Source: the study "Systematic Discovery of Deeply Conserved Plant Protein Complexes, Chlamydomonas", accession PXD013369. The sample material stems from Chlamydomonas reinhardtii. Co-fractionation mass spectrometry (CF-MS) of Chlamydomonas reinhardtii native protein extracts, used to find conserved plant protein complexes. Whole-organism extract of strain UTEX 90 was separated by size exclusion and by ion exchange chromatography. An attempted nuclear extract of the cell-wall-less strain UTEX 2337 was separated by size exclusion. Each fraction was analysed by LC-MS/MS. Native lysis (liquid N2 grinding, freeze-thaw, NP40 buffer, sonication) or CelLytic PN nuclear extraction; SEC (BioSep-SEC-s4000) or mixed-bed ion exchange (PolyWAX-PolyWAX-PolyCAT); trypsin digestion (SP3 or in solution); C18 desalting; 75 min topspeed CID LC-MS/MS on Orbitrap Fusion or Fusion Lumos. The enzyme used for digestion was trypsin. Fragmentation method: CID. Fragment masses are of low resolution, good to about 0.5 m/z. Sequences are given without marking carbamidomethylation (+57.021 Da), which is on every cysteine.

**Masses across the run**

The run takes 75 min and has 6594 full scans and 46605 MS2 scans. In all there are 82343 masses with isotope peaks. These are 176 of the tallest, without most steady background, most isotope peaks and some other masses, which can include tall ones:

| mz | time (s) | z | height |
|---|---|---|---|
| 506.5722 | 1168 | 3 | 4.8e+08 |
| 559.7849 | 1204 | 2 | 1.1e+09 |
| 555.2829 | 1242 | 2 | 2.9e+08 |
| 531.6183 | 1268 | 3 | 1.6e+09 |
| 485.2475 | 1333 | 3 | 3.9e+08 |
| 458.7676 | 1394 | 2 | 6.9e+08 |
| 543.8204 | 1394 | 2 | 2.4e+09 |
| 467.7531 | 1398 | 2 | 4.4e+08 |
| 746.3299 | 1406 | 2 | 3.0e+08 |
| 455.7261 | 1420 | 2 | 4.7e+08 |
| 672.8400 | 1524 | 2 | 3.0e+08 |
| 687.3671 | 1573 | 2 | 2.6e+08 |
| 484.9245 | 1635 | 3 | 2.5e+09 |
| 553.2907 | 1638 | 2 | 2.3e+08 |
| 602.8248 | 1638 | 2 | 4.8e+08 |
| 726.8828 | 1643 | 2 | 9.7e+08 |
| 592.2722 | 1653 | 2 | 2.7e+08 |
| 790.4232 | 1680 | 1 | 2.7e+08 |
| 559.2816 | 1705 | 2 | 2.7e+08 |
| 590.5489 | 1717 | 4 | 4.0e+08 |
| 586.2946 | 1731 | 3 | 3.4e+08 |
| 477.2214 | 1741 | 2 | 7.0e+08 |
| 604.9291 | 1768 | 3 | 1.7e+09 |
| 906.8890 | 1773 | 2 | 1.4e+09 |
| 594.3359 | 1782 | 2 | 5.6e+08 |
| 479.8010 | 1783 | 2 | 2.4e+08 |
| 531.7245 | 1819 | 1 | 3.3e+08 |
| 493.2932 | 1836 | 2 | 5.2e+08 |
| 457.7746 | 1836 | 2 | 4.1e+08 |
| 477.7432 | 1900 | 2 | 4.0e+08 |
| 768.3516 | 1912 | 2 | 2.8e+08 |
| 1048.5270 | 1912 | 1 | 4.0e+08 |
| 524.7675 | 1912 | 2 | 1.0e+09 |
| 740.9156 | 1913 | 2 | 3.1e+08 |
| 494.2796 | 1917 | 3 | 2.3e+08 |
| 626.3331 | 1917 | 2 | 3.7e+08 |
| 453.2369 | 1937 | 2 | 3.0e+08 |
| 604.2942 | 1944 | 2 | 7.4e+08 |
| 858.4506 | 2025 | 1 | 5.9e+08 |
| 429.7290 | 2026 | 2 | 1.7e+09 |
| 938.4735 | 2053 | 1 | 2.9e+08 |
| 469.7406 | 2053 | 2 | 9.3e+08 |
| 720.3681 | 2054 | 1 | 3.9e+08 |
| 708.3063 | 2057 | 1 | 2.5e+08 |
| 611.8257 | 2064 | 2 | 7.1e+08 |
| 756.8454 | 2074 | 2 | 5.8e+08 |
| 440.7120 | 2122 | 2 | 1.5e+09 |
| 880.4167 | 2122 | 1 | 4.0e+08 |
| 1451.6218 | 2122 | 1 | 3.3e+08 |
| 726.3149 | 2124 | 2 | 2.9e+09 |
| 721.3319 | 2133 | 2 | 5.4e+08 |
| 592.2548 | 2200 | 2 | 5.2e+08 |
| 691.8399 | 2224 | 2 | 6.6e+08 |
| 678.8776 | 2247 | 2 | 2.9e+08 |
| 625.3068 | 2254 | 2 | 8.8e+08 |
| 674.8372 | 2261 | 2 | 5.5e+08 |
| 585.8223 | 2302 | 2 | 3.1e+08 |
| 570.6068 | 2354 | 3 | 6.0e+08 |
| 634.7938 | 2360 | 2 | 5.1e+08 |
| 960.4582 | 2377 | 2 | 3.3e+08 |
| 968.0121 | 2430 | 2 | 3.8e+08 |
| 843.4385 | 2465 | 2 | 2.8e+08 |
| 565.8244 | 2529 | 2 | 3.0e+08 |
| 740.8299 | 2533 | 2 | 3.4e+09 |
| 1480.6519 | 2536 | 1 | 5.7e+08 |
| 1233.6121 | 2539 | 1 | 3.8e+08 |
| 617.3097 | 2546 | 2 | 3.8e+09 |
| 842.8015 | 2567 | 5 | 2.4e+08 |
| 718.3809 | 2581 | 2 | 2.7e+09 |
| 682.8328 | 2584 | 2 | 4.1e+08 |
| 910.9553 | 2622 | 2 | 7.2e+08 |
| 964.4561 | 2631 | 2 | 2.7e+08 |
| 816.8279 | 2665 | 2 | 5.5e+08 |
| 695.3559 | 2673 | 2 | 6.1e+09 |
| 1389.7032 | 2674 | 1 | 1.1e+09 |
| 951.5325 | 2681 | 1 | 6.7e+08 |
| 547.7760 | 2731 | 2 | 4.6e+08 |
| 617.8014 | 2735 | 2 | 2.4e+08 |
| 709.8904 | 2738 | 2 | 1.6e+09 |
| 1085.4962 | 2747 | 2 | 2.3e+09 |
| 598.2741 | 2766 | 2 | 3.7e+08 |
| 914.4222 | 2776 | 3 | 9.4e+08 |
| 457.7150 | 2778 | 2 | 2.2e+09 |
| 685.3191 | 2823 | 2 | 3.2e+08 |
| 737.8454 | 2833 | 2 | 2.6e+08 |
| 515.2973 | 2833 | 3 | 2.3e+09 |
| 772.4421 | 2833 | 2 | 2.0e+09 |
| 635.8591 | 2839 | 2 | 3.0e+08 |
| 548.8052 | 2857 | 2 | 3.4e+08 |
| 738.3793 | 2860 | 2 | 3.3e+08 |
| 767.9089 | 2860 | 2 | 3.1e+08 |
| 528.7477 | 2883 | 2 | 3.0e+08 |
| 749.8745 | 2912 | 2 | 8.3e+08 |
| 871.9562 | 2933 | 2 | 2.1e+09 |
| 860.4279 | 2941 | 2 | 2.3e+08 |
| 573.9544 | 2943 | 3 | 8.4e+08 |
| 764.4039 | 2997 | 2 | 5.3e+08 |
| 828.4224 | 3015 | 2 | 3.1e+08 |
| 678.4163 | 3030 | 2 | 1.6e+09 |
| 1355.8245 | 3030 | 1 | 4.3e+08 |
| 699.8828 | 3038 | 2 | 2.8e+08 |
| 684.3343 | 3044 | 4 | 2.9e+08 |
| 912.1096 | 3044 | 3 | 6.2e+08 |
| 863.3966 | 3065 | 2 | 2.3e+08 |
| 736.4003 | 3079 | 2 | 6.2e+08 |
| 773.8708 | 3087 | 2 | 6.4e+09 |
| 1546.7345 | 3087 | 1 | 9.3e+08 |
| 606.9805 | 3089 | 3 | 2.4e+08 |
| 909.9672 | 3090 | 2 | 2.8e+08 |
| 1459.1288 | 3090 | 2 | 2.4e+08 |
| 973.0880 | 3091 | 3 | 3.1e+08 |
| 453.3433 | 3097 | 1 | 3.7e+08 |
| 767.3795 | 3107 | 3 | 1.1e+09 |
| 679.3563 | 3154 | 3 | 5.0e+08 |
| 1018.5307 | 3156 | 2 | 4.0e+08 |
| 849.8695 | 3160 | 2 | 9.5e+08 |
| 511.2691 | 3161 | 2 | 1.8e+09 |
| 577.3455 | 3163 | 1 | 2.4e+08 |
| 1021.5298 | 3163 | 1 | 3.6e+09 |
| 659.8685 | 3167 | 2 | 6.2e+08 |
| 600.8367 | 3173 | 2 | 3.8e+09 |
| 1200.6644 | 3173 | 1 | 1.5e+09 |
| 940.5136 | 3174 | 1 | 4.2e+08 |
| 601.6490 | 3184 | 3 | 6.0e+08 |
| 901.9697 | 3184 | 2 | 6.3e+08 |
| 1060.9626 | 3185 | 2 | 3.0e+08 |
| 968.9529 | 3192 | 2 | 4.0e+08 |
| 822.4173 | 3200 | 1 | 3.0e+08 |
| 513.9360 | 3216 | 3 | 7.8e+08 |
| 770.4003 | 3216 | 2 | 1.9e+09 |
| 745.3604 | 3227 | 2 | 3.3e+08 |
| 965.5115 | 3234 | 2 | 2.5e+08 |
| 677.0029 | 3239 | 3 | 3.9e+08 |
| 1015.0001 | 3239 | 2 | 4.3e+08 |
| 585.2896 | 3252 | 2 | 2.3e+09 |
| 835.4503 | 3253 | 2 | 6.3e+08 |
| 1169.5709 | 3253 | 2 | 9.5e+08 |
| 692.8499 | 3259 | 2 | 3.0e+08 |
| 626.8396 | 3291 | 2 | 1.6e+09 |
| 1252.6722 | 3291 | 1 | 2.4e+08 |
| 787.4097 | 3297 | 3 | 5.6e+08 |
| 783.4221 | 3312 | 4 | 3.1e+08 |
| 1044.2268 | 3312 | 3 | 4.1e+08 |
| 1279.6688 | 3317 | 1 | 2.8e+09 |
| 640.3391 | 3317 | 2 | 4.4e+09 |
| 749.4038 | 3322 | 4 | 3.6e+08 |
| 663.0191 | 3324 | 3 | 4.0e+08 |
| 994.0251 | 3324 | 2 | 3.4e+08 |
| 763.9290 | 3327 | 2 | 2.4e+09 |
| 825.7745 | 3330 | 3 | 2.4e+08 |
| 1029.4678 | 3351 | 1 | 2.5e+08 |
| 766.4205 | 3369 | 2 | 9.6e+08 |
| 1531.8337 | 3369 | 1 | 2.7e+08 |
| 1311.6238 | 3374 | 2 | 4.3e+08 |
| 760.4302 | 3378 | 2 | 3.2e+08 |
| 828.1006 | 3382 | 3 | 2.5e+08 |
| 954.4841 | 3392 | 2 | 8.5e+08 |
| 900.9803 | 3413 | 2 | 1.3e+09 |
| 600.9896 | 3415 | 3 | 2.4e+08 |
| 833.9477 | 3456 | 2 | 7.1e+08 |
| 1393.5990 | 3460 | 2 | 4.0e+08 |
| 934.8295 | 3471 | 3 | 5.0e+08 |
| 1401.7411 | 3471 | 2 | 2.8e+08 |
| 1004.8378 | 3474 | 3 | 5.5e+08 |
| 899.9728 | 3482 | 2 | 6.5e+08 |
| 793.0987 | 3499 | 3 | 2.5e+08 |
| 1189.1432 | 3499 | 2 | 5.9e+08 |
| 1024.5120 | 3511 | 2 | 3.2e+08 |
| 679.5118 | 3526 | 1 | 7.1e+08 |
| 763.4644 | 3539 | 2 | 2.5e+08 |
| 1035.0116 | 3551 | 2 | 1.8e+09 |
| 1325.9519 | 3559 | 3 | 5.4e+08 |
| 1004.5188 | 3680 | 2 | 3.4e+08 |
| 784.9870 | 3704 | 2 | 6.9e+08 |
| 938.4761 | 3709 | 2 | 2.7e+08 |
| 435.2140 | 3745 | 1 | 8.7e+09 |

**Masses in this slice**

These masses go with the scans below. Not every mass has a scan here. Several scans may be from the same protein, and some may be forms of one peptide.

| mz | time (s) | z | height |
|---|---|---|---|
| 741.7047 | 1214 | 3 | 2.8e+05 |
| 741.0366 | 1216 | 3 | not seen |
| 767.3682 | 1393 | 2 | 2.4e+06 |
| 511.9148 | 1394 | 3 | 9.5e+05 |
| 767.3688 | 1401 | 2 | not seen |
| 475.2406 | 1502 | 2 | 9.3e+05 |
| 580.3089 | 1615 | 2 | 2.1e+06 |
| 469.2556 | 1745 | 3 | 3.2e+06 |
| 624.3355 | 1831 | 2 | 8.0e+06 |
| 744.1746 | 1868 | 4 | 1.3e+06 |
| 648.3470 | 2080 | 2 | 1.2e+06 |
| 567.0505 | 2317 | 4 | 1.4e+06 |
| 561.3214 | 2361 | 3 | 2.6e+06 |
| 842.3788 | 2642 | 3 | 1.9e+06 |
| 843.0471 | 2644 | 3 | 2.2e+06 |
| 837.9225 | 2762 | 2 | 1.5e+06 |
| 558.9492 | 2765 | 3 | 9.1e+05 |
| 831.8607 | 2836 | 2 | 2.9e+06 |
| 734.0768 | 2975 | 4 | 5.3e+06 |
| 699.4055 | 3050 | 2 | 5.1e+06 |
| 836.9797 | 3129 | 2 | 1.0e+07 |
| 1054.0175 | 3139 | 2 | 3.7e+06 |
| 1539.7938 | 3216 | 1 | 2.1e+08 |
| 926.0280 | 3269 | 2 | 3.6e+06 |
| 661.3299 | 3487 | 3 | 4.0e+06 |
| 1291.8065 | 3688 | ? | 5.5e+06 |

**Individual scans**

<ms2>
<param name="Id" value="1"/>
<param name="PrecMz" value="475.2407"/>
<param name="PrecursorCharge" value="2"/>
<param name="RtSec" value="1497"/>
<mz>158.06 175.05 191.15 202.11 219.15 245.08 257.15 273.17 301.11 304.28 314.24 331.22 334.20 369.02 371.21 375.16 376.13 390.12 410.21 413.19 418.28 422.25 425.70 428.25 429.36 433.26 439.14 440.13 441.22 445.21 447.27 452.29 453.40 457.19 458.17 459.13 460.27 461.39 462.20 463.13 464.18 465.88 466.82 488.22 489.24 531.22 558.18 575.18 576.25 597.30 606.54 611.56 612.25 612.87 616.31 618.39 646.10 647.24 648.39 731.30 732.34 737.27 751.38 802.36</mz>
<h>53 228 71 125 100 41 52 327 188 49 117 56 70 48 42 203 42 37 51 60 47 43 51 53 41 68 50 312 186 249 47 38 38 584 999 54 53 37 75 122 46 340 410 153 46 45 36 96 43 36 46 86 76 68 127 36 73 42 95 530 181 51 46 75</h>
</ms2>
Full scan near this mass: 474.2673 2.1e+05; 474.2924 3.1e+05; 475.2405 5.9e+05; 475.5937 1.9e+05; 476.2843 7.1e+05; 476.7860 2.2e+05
ID: FADQLAER
Reliability: 99%
Runners-up: none
Protein: PFL activating enzyme (pflA, Q5IAC3)
Fragment ions: 175.05 y(1), 375.16 y(3), 488.22 y(4), 616.31 y(5), 731.30 y(6), 802.36 y(7), 219.15 b(2), 334.20 b(3), 462.20 b(4), 575.18 b(5), 158.06 y(1)-17, 445.21 b(4)-17, 558.18 b(5)-17, 191.15 a(2), 465.88 prec-18^2, 376.13 y(3)+i, 489.24 y(4)+i, 576.25 b(5)+i, 732.34 y(6)+i

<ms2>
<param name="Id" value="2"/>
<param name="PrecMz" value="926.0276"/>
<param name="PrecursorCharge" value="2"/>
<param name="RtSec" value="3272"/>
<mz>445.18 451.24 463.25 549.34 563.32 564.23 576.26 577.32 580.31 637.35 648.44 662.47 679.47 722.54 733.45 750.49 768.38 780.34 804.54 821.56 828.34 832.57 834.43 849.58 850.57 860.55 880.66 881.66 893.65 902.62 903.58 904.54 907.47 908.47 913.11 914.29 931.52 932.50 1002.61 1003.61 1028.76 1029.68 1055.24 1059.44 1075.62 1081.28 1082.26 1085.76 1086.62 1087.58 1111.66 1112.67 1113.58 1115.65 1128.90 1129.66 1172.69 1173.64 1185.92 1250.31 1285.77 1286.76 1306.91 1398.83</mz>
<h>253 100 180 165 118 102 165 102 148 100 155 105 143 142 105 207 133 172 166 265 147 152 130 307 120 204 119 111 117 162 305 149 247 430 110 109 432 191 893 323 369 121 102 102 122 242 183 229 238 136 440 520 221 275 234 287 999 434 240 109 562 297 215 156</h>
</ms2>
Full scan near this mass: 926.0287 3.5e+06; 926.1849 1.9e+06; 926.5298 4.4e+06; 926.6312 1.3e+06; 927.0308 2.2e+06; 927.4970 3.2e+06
ID: VPANAILGLAPGEVFVQR
Reliability: 99%
Runners-up: none
Protein: Carbonic anhydrase (CHLRE_13g607350v5, A0A2K3D1I6)
Fragment ions: 648.44 y(5), 834.43 y(7), 931.52 y(8), 1002.61 y(9), 1115.65 y(10), 1172.69 y(11), 1285.77 y(12), 1398.83 y(13), 679.47 b(7), 849.58 b(9), 662.47 b(7)-17, 832.57 b(9)-17, 902.62 b(10)-18, 903.58 b(10)-17, 821.56 a(9), 549.34 y(4) or b(6)-17, 850.57 b(9)+i, 904.54 b(10)-17+i, 932.50 y(8)+i, 1003.61 y(9)+i, 1173.64 y(11)+i, 1286.76 y(12)+i

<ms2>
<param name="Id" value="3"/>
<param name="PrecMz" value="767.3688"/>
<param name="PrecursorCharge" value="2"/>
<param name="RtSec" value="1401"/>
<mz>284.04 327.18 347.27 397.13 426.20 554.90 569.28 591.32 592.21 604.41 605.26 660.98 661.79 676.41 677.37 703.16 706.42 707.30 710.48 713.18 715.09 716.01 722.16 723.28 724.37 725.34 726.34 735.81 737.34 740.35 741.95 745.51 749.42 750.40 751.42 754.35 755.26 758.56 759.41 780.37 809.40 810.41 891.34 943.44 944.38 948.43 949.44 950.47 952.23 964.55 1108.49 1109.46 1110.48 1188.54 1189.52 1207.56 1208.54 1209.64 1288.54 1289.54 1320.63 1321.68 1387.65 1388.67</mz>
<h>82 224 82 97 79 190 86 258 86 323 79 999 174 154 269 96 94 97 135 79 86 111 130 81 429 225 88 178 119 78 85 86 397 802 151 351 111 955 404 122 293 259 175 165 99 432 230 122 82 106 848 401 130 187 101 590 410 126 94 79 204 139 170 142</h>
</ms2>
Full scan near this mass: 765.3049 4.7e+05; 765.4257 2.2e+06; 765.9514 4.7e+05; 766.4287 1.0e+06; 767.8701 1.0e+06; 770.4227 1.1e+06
ID: NVIVCGHYGCGAVK
Reliability: 99%
Runners-up: none
Protein: Carbonic anhydrase (CHLRE_13g607350v5, A0A2K3D1I6)
Fragment ions: 591.32 y(6), 754.35 y(7), 891.34 y(8), 948.43 y(9), 1108.49 y(10), 554.90 y(10)^2, 1207.56 y(11), 604.41 y(11)^2, 1320.63 y(12), 660.98 y(12)^2, 710.48 y(13)^2, 327.18 b(3), 426.20 b(4), 780.37 b(7), 943.44 b(8), 1288.54 b(12), 1387.65 b(13), 737.34 y(7)-17, 569.28 b(5)-17, 758.56 prec-18^2, 592.21 y(6)+i, 755.26 y(7)+i, 944.38 b(8)+i, 949.44 y(9)+i, 1109.46 y(10)+i, 1208.54 y(11)+i, 1289.54 b(12)+i, 1321.68 y(12)+i, 1388.67 b(13)+i

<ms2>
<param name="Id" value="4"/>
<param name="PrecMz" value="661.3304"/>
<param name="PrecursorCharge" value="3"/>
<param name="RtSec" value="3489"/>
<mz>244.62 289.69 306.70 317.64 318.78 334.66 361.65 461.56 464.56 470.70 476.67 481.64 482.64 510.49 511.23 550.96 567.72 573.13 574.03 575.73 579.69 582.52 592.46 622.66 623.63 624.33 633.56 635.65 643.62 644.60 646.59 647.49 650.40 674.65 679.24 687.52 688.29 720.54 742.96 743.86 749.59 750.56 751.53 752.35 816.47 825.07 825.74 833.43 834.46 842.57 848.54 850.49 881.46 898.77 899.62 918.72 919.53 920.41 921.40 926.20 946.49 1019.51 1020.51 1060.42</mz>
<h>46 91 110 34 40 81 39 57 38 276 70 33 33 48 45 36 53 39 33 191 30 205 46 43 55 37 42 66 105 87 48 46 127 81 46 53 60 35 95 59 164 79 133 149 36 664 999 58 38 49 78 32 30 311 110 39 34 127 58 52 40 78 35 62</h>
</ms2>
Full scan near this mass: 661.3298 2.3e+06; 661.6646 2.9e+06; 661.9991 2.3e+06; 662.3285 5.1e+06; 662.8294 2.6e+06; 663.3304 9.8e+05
ID: WFFQQLIVGLDYCHR
Reliability: 99%
Runners-up: none
Protein: Sulfur stress regulator (Sac3, Q9ZSM9)
Fragment ions: 920.41 y(7), 1019.51 y(8), 510.49 y(8)^2, 623.63 y(10)^2, 687.52 y(11)^2, 751.53 y(12)^2, 825.07 y(13)^2, 898.77 y(14)^2, 850.49 b(6), 674.65 b(11)^2, 921.40 y(7)+i, 1020.51 y(8)+i

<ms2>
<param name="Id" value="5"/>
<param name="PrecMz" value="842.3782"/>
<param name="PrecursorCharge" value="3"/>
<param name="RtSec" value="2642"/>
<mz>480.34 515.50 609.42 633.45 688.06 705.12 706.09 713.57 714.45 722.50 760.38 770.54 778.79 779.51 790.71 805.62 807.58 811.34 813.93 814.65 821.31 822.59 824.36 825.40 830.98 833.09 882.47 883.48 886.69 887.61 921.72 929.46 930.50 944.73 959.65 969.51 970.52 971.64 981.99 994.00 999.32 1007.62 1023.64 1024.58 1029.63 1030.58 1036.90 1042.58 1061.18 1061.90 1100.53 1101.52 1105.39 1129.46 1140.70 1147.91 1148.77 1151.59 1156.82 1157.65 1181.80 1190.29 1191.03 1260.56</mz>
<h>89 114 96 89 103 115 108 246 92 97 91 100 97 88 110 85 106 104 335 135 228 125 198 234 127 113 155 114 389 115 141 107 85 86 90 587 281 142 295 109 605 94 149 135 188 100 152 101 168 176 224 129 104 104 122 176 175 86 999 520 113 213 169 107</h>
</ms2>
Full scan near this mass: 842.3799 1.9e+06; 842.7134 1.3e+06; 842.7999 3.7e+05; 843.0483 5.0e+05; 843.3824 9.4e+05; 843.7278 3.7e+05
ID: NVGNQATHTDLNCMSCLEYAVK
Reliability: 99%
Runners-up: none
Protein: Carbonic anhydrase (CHLRE_13g607350v5, A0A2K3D1I6)
Fragment ions: 480.34 y(4), 609.42 y(5), 722.50 y(6), 882.47 y(7), 969.51 y(8), 1100.53 y(9), 1260.56 y(10), 688.06 y(11)^2, 1156.82 y(20)^2, 1151.59 b(11), 633.45 b(12)^2, 713.57 b(13)^2, 778.79 b(14)^2, 1023.64 b(18)^2, 1140.70 b(20)^2, 1190.29 b(21)^2, 822.59 b(15)^2 or b(8), 970.52 y(8)+i, 1101.52 y(9)+i

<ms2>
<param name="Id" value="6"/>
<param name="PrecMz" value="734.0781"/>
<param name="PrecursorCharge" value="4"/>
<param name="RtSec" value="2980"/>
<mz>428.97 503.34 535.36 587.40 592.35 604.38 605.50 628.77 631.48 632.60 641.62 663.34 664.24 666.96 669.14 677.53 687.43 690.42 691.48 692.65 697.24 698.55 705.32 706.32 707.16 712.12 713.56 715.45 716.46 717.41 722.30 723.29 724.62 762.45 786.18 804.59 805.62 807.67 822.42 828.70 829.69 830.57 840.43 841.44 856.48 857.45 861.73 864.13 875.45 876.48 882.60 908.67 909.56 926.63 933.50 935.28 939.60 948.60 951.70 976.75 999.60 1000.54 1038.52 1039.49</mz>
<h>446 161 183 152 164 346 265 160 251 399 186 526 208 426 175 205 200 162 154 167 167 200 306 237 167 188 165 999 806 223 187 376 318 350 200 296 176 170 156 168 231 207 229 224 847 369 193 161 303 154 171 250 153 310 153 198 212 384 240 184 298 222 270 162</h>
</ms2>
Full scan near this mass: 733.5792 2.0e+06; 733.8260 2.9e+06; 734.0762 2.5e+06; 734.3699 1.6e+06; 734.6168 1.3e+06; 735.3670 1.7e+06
ID: not identified

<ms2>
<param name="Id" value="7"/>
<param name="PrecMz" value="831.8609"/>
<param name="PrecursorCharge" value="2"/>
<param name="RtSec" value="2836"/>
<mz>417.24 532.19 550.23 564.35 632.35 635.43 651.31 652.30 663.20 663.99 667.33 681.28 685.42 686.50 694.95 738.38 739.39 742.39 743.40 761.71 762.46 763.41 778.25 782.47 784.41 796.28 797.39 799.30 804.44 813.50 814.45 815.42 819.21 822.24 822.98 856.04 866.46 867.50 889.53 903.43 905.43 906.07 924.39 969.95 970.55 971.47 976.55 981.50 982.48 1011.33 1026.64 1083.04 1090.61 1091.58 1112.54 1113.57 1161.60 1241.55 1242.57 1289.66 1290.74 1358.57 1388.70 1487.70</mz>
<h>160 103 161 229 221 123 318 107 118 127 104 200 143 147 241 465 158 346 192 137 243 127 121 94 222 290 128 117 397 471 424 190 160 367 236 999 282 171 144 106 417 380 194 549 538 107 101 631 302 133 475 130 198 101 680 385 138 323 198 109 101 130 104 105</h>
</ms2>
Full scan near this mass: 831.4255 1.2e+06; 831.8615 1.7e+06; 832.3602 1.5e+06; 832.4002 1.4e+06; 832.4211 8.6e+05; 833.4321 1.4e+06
ID: TGDFEMDQSSFIER isolated at M+1
Reliability: 99%
Runners-up: none
Protein: Carbonic anhydrase (CHLRE_13g607350v5, A0A2K3D1I6)
Fragment ions: 417.24 y(3), 564.35 y(4), 651.31 y(5), 738.38 y(6), 866.46 y(7), 981.50 y(8), 1112.54 y(9), 1241.55 y(10), 1388.70 y(11), 694.95 y(11)^2, 550.23 b(5), 681.28 b(6), 796.28 b(7), 924.39 b(8), 1011.33 b(9), 1358.57 b(12), 1487.70 b(13), 532.19 b(5)-18, 663.20 b(6)-18, 778.25 b(7)-18, 822.24 prec-18^2, 652.30 y(5)+i, 739.39 y(6)+i, 797.39 b(7)+i, 867.50 y(7)+i, 982.48 y(8)+i, 1113.57 y(9)+i, 1242.57 y(10)+i

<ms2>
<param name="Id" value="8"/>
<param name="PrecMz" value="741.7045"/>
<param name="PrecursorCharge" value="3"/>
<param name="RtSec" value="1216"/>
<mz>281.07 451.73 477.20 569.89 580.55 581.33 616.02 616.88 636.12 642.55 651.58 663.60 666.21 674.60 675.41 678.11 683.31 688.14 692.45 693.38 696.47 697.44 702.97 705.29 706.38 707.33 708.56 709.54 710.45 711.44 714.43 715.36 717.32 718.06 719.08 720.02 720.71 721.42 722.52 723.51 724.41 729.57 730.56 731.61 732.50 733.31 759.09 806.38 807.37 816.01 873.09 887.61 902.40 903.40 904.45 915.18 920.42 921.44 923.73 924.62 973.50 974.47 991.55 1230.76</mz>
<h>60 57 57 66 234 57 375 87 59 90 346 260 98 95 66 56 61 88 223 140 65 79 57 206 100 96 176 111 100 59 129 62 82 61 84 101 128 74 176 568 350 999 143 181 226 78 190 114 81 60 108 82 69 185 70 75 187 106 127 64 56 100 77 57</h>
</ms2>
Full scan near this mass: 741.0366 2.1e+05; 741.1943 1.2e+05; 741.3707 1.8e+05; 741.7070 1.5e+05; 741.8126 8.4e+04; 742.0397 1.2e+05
ID: AATTTFGKPAAAAAANTNNTSNR isolated at M+2
Reliability: 90%
Runners-up: none
Protein: RRM domain-containing protein (CHLRE_14g633400v5, A0A2K3CZ00)
Fragment ions: 477.20 y(4), 705.29 y(6), 806.38 y(7), 920.42 y(8), 991.55 y(9), 722.52 y(15)^2, 580.55 b(13)^2, 1230.76 b(14), 616.02 b(14)^2, 651.58 b(15)^2, 708.56 b(16)^2, 759.09 b(17)^2, 816.01 b(18)^2, 873.09 b(19)^2, 923.73 b(20)^2, 902.40 y(8)-18, 903.40 y(8)-17, 973.50 y(9)-18, 974.47 y(9)-17, 642.55 b(15)-18^2, 706.38 y(6)+i, 904.45 y(8)-17+i, 921.44 y(8)+i

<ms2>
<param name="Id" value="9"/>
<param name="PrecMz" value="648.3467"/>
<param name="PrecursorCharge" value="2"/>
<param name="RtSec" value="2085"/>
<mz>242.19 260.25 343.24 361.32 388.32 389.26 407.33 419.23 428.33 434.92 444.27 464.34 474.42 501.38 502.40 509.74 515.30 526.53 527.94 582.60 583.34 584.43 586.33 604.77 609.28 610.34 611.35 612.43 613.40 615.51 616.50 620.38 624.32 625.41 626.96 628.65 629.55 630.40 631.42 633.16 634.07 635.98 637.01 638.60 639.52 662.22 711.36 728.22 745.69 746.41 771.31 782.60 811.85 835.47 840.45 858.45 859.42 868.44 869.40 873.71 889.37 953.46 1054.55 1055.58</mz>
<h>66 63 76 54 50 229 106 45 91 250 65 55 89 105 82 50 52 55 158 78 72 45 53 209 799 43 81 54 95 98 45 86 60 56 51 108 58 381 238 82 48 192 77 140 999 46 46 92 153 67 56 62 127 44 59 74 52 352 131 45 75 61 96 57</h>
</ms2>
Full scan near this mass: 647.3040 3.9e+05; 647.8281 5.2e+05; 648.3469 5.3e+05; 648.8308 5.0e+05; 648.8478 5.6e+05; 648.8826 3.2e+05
ID: QLWPQQATPAR
Reliability: 90%
Runners-up: none
Protein: RRM domain-containing protein (CHLRE_14g633400v5, A0A2K3CZ00)
Fragment ions: 343.24 y(3), 444.27 y(4), 515.30 y(5), 771.31 y(7), 868.44 y(8), 434.92 y(8)^2, 1054.55 y(9), 527.94 y(9)^2, 242.19 b(2), 428.33 b(3), 953.46 b(8), 835.47 b(7)-17, 639.52 prec-18^2, 869.40 y(8)+i, 1055.58 y(9)+i

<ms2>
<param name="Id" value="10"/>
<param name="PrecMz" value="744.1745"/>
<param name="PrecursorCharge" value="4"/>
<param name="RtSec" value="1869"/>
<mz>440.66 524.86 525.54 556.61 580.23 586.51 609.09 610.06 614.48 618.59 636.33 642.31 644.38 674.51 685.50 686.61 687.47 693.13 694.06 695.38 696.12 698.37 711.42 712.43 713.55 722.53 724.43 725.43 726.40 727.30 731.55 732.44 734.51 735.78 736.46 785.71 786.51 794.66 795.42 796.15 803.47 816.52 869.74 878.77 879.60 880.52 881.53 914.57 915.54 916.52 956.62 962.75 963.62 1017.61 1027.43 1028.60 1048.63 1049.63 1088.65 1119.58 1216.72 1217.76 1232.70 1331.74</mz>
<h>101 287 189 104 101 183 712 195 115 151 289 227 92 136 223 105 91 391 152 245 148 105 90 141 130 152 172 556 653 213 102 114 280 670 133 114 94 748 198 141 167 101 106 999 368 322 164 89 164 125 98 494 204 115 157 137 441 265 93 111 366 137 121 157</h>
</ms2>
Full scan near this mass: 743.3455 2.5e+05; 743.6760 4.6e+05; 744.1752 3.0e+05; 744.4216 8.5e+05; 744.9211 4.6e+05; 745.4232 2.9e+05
ID: AATAKPAAAAAKPTPAPTPAPAPAPAPAVALGGK isolated at M+2
Reliability: 90%
Runners-up: none
Protein: RRM domain-containing protein (CHLRE_14g633400v5, A0A2K3CZ00)
Fragment ions: 712.43 y(8), 1048.63 y(12), 1119.58 y(13), 1216.72 y(14), 609.09 y(14)^2, 794.66 b(18)^2, 878.77 b(20)^2, 962.75 b(22)^2, 736.46 b(9)-17, 693.13 y(16)^2 or y(23)^3, 695.38 b(16)^2 or y(8)-17, 1049.63 y(12)+i, 1217.76 y(14)+i

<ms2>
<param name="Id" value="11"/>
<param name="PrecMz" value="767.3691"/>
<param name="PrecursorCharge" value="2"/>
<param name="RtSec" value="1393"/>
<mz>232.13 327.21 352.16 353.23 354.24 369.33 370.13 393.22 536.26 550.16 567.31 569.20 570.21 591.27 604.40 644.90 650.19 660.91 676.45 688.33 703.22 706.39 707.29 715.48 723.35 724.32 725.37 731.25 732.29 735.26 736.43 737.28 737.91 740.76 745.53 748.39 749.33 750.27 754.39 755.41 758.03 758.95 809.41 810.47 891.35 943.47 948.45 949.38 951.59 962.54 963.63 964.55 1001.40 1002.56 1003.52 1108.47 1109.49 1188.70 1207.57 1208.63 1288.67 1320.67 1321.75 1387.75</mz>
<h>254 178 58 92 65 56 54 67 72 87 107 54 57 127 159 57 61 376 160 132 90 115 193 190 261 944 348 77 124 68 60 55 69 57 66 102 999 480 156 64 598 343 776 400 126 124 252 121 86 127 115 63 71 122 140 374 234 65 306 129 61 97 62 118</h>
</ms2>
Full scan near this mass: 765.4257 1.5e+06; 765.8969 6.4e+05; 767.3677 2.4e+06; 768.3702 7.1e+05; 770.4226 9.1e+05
The same precursor as scan 3 and at about the same time. The peaks in common include that scan's y(7), y(8), y(9), y(10), y(11), y(11)^2, y(12) and y(12)^2.
ID: NVIVCGHYGCGAVK
Reliability: 99%
Runners-up: none
Protein: Carbonic anhydrase (CHLRE_13g607350v5, A0A2K3D1I6)
Fragment ions: 591.27 y(6), 754.39 y(7), 891.35 y(8), 948.45 y(9), 1108.47 y(10), 1207.57 y(11), 604.40 y(11)^2, 1320.67 y(12), 660.91 y(12)^2, 327.21 b(3), 943.47 b(8), 1288.67 b(12), 644.90 b(12)^2, 1387.75 b(13), 569.20 b(5)-17, 758.03 prec-18^2, 755.41 y(7)+i, 949.38 y(9)+i, 1109.49 y(10)+i, 1208.63 y(11)+i, 1321.75 y(12)+i

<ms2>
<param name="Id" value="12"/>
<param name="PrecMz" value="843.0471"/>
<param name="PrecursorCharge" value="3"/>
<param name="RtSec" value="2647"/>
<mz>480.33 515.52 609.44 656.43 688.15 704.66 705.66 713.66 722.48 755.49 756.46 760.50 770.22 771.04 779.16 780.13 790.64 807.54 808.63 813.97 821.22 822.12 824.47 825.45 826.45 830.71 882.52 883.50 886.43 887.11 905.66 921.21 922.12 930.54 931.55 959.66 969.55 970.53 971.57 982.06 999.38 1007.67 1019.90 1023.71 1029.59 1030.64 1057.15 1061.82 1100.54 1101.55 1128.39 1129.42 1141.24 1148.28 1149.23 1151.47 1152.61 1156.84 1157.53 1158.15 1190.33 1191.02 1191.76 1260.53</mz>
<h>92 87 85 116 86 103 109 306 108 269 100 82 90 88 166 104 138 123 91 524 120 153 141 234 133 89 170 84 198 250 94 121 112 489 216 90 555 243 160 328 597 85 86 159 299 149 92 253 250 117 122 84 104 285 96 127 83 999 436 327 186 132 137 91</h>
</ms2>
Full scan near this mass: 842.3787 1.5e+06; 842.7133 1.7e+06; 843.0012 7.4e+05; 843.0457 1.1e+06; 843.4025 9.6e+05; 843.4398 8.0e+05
ID: NVGNQATHTDLNCMSCLEYAVK isolated at M+2
Reliability: 55%
Runners-up: NVGNQATHTDLN(+0.98)CMSCLEYAVK isolated at M+1 (prob. 35%); NVGN(+0.98)QATHTDLNCMSCLEYAVK isolated at M+1 (prob. 5%)
Deamidation and a 13C precursor both add about 1 Da.
Protein: Carbonic anhydrase (CHLRE_13g607350v5, A0A2K3D1I6)
Fragment ions (best match): 480.33 y(4), 609.44 y(5), 722.48 y(6), 882.52 y(7), 969.55 y(8), 1100.54 y(9), 1260.53 y(10), 688.15 y(11)^2, 921.21 y(15)^2, 1128.39 y(19)^2, 1156.84 y(20)^2, 1151.47 b(11), 713.66 b(13)^2, 779.16 b(14)^2, 1023.71 b(18)^2, 1190.33 b(21)^2, 883.50 y(7)+i, 970.53 y(8)+i, 1101.55 y(9)+i, 1152.61 b(11)+i

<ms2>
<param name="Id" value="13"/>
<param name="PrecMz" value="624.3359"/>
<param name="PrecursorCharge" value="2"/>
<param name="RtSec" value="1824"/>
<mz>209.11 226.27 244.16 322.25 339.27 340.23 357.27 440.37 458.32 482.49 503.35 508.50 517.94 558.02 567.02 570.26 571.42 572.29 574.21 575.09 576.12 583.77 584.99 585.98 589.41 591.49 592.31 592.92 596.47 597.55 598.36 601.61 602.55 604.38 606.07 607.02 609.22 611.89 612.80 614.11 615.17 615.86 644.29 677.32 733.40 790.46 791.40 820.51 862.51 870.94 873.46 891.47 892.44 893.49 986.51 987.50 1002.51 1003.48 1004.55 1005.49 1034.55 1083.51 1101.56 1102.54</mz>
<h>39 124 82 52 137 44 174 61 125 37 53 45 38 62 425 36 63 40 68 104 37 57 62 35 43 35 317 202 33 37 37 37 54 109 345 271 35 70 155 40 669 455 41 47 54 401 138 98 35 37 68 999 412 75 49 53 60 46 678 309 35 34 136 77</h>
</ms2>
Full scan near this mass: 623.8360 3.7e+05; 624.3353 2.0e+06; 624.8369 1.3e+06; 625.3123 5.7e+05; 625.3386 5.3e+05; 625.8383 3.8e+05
ID: DKLTGETWAVK
Reliability: 99%
Runners-up: none
Protein: Sulfur stress regulator (Sac3, Q9ZSM9)
Fragment ions: 503.35 y(4), 604.38 y(5), 733.40 y(6), 790.46 y(7), 891.47 y(8), 1004.55 y(9), 567.02 y(10)^2, 244.16 b(2), 357.27 b(3), 458.32 b(4), 644.29 b(6), 1002.51 b(9), 1101.56 b(10), 873.46 y(8)-18, 986.51 y(9)-18, 987.50 y(9)-17, 226.27 b(2)-18, 339.27 b(3)-18, 440.37 b(4)-18, 1083.51 b(10)-18, 615.17 prec-18^2, 791.40 y(7)+i, 892.44 y(8)+i, 1003.48 b(9)+i, 1005.49 y(9)+i, 1102.54 b(10)+i

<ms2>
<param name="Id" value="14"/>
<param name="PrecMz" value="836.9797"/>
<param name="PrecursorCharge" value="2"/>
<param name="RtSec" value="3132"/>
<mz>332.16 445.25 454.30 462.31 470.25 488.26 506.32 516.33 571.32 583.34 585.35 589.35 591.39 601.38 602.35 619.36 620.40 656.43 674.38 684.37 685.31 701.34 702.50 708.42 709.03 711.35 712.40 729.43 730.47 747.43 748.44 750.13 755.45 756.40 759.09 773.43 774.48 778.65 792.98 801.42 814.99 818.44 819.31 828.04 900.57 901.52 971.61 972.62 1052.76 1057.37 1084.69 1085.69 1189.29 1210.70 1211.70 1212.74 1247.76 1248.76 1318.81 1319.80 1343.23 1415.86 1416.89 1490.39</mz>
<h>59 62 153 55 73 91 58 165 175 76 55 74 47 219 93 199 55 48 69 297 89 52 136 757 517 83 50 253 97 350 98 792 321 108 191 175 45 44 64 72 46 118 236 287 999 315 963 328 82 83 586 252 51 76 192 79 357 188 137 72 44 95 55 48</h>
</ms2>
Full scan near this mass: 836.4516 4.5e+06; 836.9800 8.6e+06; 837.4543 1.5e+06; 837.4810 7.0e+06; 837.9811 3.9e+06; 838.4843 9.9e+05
ID: VGTPAYLAPEVILTTK
Reliability: 99%
Runners-up: none
Protein: Sulfur stress regulator (Sac3, Q9ZSM9)
Fragment ions: 462.31 y(4), 900.57 y(8), 971.61 y(9), 1084.69 y(10), 1247.76 y(11), 1318.81 y(12), 1415.86 y(13), 708.42 y(13)^2, 759.09 y(14)^2, 589.35 b(6), 702.50 b(7), 773.43 b(8), 1211.70 b(12), 332.16 y(3)-17, 445.25 y(4)-17, 656.43 y(6)-18, 750.13 y(14)-18^2, 778.65 y(15)-18^2, 571.32 b(6)-18, 684.37 b(7)-18, 755.45 b(8)-18, 828.04 prec-18^2, 685.31 b(7)-18+i, 756.40 b(8)-18+i, 774.48 b(8)+i, 901.52 y(8)+i, 972.62 y(9)+i, 1085.69 y(10)+i, 1212.74 b(12)+i, 1248.76 y(11)+i, 1319.80 y(12)+i, 1416.89 y(13)+i

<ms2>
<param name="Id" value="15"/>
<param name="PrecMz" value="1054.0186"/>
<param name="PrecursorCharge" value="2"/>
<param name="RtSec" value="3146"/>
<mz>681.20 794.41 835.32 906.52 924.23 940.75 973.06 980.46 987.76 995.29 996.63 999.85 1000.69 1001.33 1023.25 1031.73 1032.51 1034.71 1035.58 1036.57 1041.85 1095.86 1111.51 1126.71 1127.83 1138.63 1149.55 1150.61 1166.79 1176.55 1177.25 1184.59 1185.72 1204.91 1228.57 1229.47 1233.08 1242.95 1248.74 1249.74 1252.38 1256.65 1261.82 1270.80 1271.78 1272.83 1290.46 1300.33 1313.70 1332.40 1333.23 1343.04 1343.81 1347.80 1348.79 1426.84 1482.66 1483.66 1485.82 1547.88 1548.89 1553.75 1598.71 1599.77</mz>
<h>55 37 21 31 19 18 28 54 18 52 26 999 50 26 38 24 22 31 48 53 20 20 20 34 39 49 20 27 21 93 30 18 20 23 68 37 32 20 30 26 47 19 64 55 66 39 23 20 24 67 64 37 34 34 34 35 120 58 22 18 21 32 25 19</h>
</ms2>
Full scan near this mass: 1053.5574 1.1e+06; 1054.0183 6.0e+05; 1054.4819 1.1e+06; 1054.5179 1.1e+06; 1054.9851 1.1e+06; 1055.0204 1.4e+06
ID: LIAQQAPEYLWIGCSDSR
Reliability: 90%
Runners-up: none
Protein: Carbonic anhydrase (CHLRE_13g607350v5, A0A2K3D1I6)
Fragment ions: 681.20 y(6), 794.41 y(7), 980.46 y(8), 1256.65 y(10), 1482.66 y(12), 1553.75 y(13), 1313.70 b(11), 1426.84 b(12), 996.63 b(9)-18, 1483.66 y(12)+i

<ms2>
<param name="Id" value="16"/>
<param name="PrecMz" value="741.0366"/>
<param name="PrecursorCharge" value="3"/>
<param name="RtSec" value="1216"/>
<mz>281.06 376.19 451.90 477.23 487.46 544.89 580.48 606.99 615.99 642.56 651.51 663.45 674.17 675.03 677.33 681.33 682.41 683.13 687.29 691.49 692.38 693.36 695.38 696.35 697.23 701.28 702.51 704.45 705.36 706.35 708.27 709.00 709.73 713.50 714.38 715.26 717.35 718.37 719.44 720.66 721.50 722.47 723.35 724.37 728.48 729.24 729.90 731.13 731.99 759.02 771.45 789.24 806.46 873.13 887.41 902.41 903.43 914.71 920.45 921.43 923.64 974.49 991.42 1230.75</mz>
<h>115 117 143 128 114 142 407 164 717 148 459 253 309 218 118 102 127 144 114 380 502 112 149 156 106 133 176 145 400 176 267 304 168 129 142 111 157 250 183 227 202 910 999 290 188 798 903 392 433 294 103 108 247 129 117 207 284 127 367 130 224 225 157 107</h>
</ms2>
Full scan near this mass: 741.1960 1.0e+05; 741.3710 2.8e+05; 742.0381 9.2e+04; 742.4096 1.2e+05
ID: AATTTFGKPAAAAAANTNNTSNR
Reliability: 90%
Runners-up: none
Protein: RRM domain-containing protein (CHLRE_14g633400v5, A0A2K3CZ00)
Fragment ions: 376.19 y(3), 477.23 y(4), 705.36 y(6), 806.46 y(7), 920.45 y(8), 991.42 y(9), 674.17 y(14)^2, 722.47 y(15)^2, 544.89 b(12)^2, 580.48 b(13)^2, 1230.75 b(14), 615.99 b(14)^2, 651.51 b(15)^2, 708.27 b(16)^2, 759.02 b(17)^2, 873.13 b(19)^2, 923.64 b(20)^2, 687.29 y(6)-18, 902.41 y(8)-18, 903.43 y(8)-17, 974.49 y(9)-17, 606.99 b(14)-18^2, 642.56 b(15)-18^2, 914.71 b(20)-18^2, 706.35 y(6)+i, 921.43 y(8)+i

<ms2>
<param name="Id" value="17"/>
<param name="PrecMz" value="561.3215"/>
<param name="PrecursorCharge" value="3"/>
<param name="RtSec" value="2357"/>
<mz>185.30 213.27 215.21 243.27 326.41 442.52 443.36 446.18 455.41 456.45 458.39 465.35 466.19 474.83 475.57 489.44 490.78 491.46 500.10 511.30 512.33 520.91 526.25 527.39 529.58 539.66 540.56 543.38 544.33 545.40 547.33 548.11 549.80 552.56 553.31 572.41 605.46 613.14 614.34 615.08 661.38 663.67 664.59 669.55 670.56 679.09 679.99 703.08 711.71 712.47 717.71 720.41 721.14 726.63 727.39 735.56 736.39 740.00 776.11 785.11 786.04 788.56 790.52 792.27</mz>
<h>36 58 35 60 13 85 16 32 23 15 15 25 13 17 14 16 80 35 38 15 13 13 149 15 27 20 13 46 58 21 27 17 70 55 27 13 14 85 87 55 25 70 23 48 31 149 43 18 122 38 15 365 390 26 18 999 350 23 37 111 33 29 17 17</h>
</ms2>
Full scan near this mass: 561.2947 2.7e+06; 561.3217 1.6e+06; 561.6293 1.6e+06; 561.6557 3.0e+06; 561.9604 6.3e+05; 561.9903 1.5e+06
ID: LENTLLDSSPRPLVK
Reliability: 60%
Runners-up: none
Protein: Sulfur stress regulator (Sac3, Q9ZSM9), if the peptide is right
Fragment ions: 442.52 y(8)^2, 613.14 y(11)^2, 720.41 y(13)^2, 785.11 y(14)^2, 243.27 b(2), 711.71 y(13)-18^2, 215.21 a(2)

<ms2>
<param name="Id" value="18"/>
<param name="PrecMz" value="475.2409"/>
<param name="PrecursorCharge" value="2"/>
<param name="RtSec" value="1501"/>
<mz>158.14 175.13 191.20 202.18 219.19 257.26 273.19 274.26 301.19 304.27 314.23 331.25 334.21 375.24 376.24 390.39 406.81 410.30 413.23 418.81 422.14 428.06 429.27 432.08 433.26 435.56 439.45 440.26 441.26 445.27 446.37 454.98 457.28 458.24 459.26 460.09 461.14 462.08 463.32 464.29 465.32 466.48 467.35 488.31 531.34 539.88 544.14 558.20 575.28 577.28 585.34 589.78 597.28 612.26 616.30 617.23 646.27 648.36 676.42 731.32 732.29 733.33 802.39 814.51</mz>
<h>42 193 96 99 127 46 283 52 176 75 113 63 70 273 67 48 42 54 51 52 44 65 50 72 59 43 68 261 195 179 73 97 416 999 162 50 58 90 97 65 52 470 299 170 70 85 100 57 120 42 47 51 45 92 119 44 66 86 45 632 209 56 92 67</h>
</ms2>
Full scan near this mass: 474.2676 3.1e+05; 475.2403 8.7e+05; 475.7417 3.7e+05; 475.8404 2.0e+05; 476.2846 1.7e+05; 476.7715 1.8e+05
The same precursor as scan 1 and at about the same time. The peaks in common include that scan's b(4), b(5), y(1), y(3), y(4), y(5), y(6) and y(7).
ID: FADQLAER
Reliability: 99%
Runners-up: none
Protein: PFL activating enzyme (pflA, Q5IAC3)
Fragment ions: 175.13 y(1), 304.27 y(2), 375.24 y(3), 488.31 y(4), 616.30 y(5), 731.32 y(6), 802.39 y(7), 219.19 b(2), 334.21 b(3), 462.08 b(4), 575.28 b(5), 646.27 b(6), 158.14 y(1)-17, 445.27 b(4)-17, 558.20 b(5)-17, 191.20 a(2), 466.48 prec-18^2, 376.24 y(3)+i, 446.37 b(4)-17+i, 617.23 y(5)+i, 732.29 y(6)+i

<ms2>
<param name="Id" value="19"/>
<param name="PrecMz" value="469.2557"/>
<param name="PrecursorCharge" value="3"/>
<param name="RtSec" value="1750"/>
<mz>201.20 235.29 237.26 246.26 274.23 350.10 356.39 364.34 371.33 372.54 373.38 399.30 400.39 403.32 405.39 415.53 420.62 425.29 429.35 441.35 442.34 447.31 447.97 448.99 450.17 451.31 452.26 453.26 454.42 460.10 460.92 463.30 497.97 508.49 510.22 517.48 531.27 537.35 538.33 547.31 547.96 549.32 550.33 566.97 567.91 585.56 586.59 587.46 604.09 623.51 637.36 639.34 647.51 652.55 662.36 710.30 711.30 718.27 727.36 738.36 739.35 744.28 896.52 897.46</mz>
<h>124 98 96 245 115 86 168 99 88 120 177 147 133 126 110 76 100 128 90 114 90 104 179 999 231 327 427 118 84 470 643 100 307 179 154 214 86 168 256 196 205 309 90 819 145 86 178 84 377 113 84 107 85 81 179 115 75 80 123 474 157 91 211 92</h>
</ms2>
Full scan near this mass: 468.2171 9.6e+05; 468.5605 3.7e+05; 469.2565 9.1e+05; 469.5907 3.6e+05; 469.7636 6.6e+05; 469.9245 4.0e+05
ID: CLVHPHIVQFR
Reliability: 99%
Runners-up: none
Protein: Sulfur stress regulator (Sac3, Q9ZSM9)
Fragment ions: 549.32 y(4), 662.36 y(5), 896.52 y(7), 448.99 y(7)^2, 517.48 y(8)^2, 566.97 y(9)^2, 623.51 y(10)^2, 510.22 b(4), 744.28 b(6), 429.35 b(7)^2, 531.27 y(4)-18, 463.30 prec-18^3, 550.33 y(4)+i, 897.46 y(7)+i

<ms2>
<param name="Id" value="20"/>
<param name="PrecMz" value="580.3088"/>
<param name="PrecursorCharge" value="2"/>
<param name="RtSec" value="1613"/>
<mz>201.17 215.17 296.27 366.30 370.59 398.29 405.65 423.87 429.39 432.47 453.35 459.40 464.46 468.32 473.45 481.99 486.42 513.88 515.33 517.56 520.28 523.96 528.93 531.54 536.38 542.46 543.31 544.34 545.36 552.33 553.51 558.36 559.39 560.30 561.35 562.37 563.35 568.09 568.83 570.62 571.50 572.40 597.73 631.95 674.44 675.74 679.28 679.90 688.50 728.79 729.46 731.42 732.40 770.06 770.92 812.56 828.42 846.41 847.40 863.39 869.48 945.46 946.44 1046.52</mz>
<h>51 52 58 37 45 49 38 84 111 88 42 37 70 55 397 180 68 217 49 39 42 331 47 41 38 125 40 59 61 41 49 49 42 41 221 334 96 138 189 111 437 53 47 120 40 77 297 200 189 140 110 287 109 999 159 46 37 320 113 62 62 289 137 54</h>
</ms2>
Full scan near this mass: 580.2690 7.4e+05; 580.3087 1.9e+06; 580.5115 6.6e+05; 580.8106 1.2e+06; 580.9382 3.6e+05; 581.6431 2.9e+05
ID: ITVDGIYNHK
Reliability: 99%
Runners-up: none
Protein: Sulfur stress regulator (Sac3, Q9ZSM9)
Fragment ions: 398.29 y(3), 561.35 y(4), 674.44 y(5), 731.42 y(6), 366.30 y(6)^2, 846.41 y(7), 423.87 y(7)^2, 945.46 y(8), 473.45 y(8)^2, 1046.52 y(9), 523.96 y(9)^2, 215.17 b(2), 429.39 b(4), 486.42 b(5), 544.34 y(4)-17, 828.42 y(7)-18, 296.27 b(3)-18, 468.32 b(5)-18, 571.50 prec-18^2, 732.40 y(6)+i, 847.40 y(7)+i, 946.44 y(8)+i

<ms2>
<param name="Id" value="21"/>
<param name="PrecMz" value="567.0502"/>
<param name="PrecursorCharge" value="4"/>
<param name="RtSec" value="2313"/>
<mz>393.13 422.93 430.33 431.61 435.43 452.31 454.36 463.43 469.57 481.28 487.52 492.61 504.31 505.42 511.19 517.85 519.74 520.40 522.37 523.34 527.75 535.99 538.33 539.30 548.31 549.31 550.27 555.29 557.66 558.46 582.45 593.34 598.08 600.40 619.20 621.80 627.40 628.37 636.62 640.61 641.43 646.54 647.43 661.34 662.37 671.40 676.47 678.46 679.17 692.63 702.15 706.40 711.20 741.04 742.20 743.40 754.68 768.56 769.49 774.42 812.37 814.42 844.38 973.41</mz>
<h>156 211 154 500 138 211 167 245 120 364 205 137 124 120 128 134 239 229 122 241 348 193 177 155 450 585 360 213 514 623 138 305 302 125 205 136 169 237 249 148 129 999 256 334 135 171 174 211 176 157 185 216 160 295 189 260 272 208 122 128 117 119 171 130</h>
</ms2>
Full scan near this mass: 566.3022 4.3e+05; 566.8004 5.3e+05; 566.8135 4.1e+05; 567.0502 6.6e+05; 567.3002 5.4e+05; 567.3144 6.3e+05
ID: unassigned

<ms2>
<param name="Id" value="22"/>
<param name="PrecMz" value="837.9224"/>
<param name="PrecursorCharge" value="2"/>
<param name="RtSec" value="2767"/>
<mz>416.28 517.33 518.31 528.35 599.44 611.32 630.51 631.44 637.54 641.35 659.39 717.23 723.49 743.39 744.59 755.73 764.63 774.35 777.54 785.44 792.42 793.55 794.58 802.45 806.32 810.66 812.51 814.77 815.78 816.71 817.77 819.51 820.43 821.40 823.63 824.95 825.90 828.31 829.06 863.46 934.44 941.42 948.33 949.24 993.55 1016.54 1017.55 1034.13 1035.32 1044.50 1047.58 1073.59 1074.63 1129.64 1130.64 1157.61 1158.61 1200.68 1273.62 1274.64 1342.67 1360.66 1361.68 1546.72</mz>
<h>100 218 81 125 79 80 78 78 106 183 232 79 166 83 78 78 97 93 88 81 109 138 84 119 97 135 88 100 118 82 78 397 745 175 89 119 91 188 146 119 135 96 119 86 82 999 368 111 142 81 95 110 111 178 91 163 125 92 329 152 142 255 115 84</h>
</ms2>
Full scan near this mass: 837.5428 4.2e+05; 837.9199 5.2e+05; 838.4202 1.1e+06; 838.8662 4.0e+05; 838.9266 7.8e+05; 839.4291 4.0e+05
ID: TELMALPTTEAQVDR
Reliability: 90%
Runners-up: none
Protein: Carbonic anhydrase (CHLRE_13g607350v5, A0A2K3D1I6)
Fragment ions: 517.33 y(4), 717.23 y(6), 1016.54 y(9), 1129.64 y(10), 1200.68 y(11), 659.39 b(6), 528.35 b(5)-18, 641.35 b(6)-18, 631.44 a(6), 829.06 prec-18^2, 1017.55 y(9)+i, 1130.64 y(10)+i

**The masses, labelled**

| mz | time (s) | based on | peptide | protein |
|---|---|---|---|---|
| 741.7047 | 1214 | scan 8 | AATTTFGKPAAAAAANTNNTSNR isolated at M+2 | RRM domain-containing protein (A0A2K3CZ00) |
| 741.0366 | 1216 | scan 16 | AATTTFGKPAAAAAANTNNTSNR | RRM domain-containing protein (A0A2K3CZ00) |
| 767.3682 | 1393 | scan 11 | NVIVCGHYGCGAVK | Carbonic anhydrase (A0A2K3D1I6) |
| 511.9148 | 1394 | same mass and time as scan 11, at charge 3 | NVIVCGHYGCGAVK | Carbonic anhydrase (A0A2K3D1I6) |
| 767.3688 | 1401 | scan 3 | NVIVCGHYGCGAVK | Carbonic anhydrase (A0A2K3D1I6) |
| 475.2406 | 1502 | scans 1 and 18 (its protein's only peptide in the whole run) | FADQLAER | pflA (rests on one peptide) |
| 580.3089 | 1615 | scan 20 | ITVDGIYNHK | Sac3 |
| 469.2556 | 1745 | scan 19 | CLVHPHIVQFR | Sac3 |
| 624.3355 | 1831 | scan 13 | DKLTGETWAVK | Sac3 |
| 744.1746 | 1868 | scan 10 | AATAKPAAAAAKPTPAPTPAPAPAPAPAVALGGK isolated at M+2 | RRM domain-containing protein (A0A2K3CZ00) |
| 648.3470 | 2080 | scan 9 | QLWPQQATPAR | RRM domain-containing protein (A0A2K3CZ00) |
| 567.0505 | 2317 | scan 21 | not assigned | - |
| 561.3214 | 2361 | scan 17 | LENTLLDSSPRPLVK (uncertain) | Sac3, if the peptide is right |
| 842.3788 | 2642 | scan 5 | NVGNQATHTDLNCMSCLEYAVK | Carbonic anhydrase (A0A2K3D1I6) |
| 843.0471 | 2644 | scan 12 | NVGNQATHTDLNCMSCLEYAVK isolated at M+2 (uncertain) | Carbonic anhydrase (A0A2K3D1I6) |
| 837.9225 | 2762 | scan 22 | TELMALPTTEAQVDR | Carbonic anhydrase (A0A2K3D1I6) |
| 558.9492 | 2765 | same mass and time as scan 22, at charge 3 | TELMALPTTEAQVDR | Carbonic anhydrase (A0A2K3D1I6) |
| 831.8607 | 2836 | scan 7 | TGDFEMDQSSFIER isolated at M+1 | Carbonic anhydrase (A0A2K3D1I6) |
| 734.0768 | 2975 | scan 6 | not assigned | - |
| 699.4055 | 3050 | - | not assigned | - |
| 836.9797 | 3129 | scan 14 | VGTPAYLAPEVILTTK | Sac3 |
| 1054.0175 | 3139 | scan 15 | LIAQQAPEYLWIGCSDSR | Carbonic anhydrase (A0A2K3D1I6) |
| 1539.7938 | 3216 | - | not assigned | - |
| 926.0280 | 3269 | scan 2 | VPANAILGLAPGEVFVQR | Carbonic anhydrase (A0A2K3D1I6) |
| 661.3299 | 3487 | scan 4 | WFFQQLIVGLDYCHR | Sac3 |
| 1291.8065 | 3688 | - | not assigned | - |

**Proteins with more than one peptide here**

- Scans 2, 3, 5, 7, 11, 12, 15 and 22: 6 peptides of Carbonic anhydrase (CHLRE_13g607350v5, A0A2K3D1I6). These scans cover residues 88-145, 151-164, 193-207 and 260-273 of its 399 residues.
- Scans 4, 13, 14, 19 and 20: 5 peptides of Sulfur stress regulator (Sac3, Q9ZSM9). These scans cover residues 42-52, 73-83, 121-135, 179-194 and 274-283 of its 357 residues. Scan 17 may belong here too.
- Scans 8, 9, 10 and 16: 3 peptides of RRM domain-containing protein (CHLRE_14g633400v5, A0A2K3CZ00). These scans cover residues 762-795, 907-917 and 997-1019 of its 1463 residues.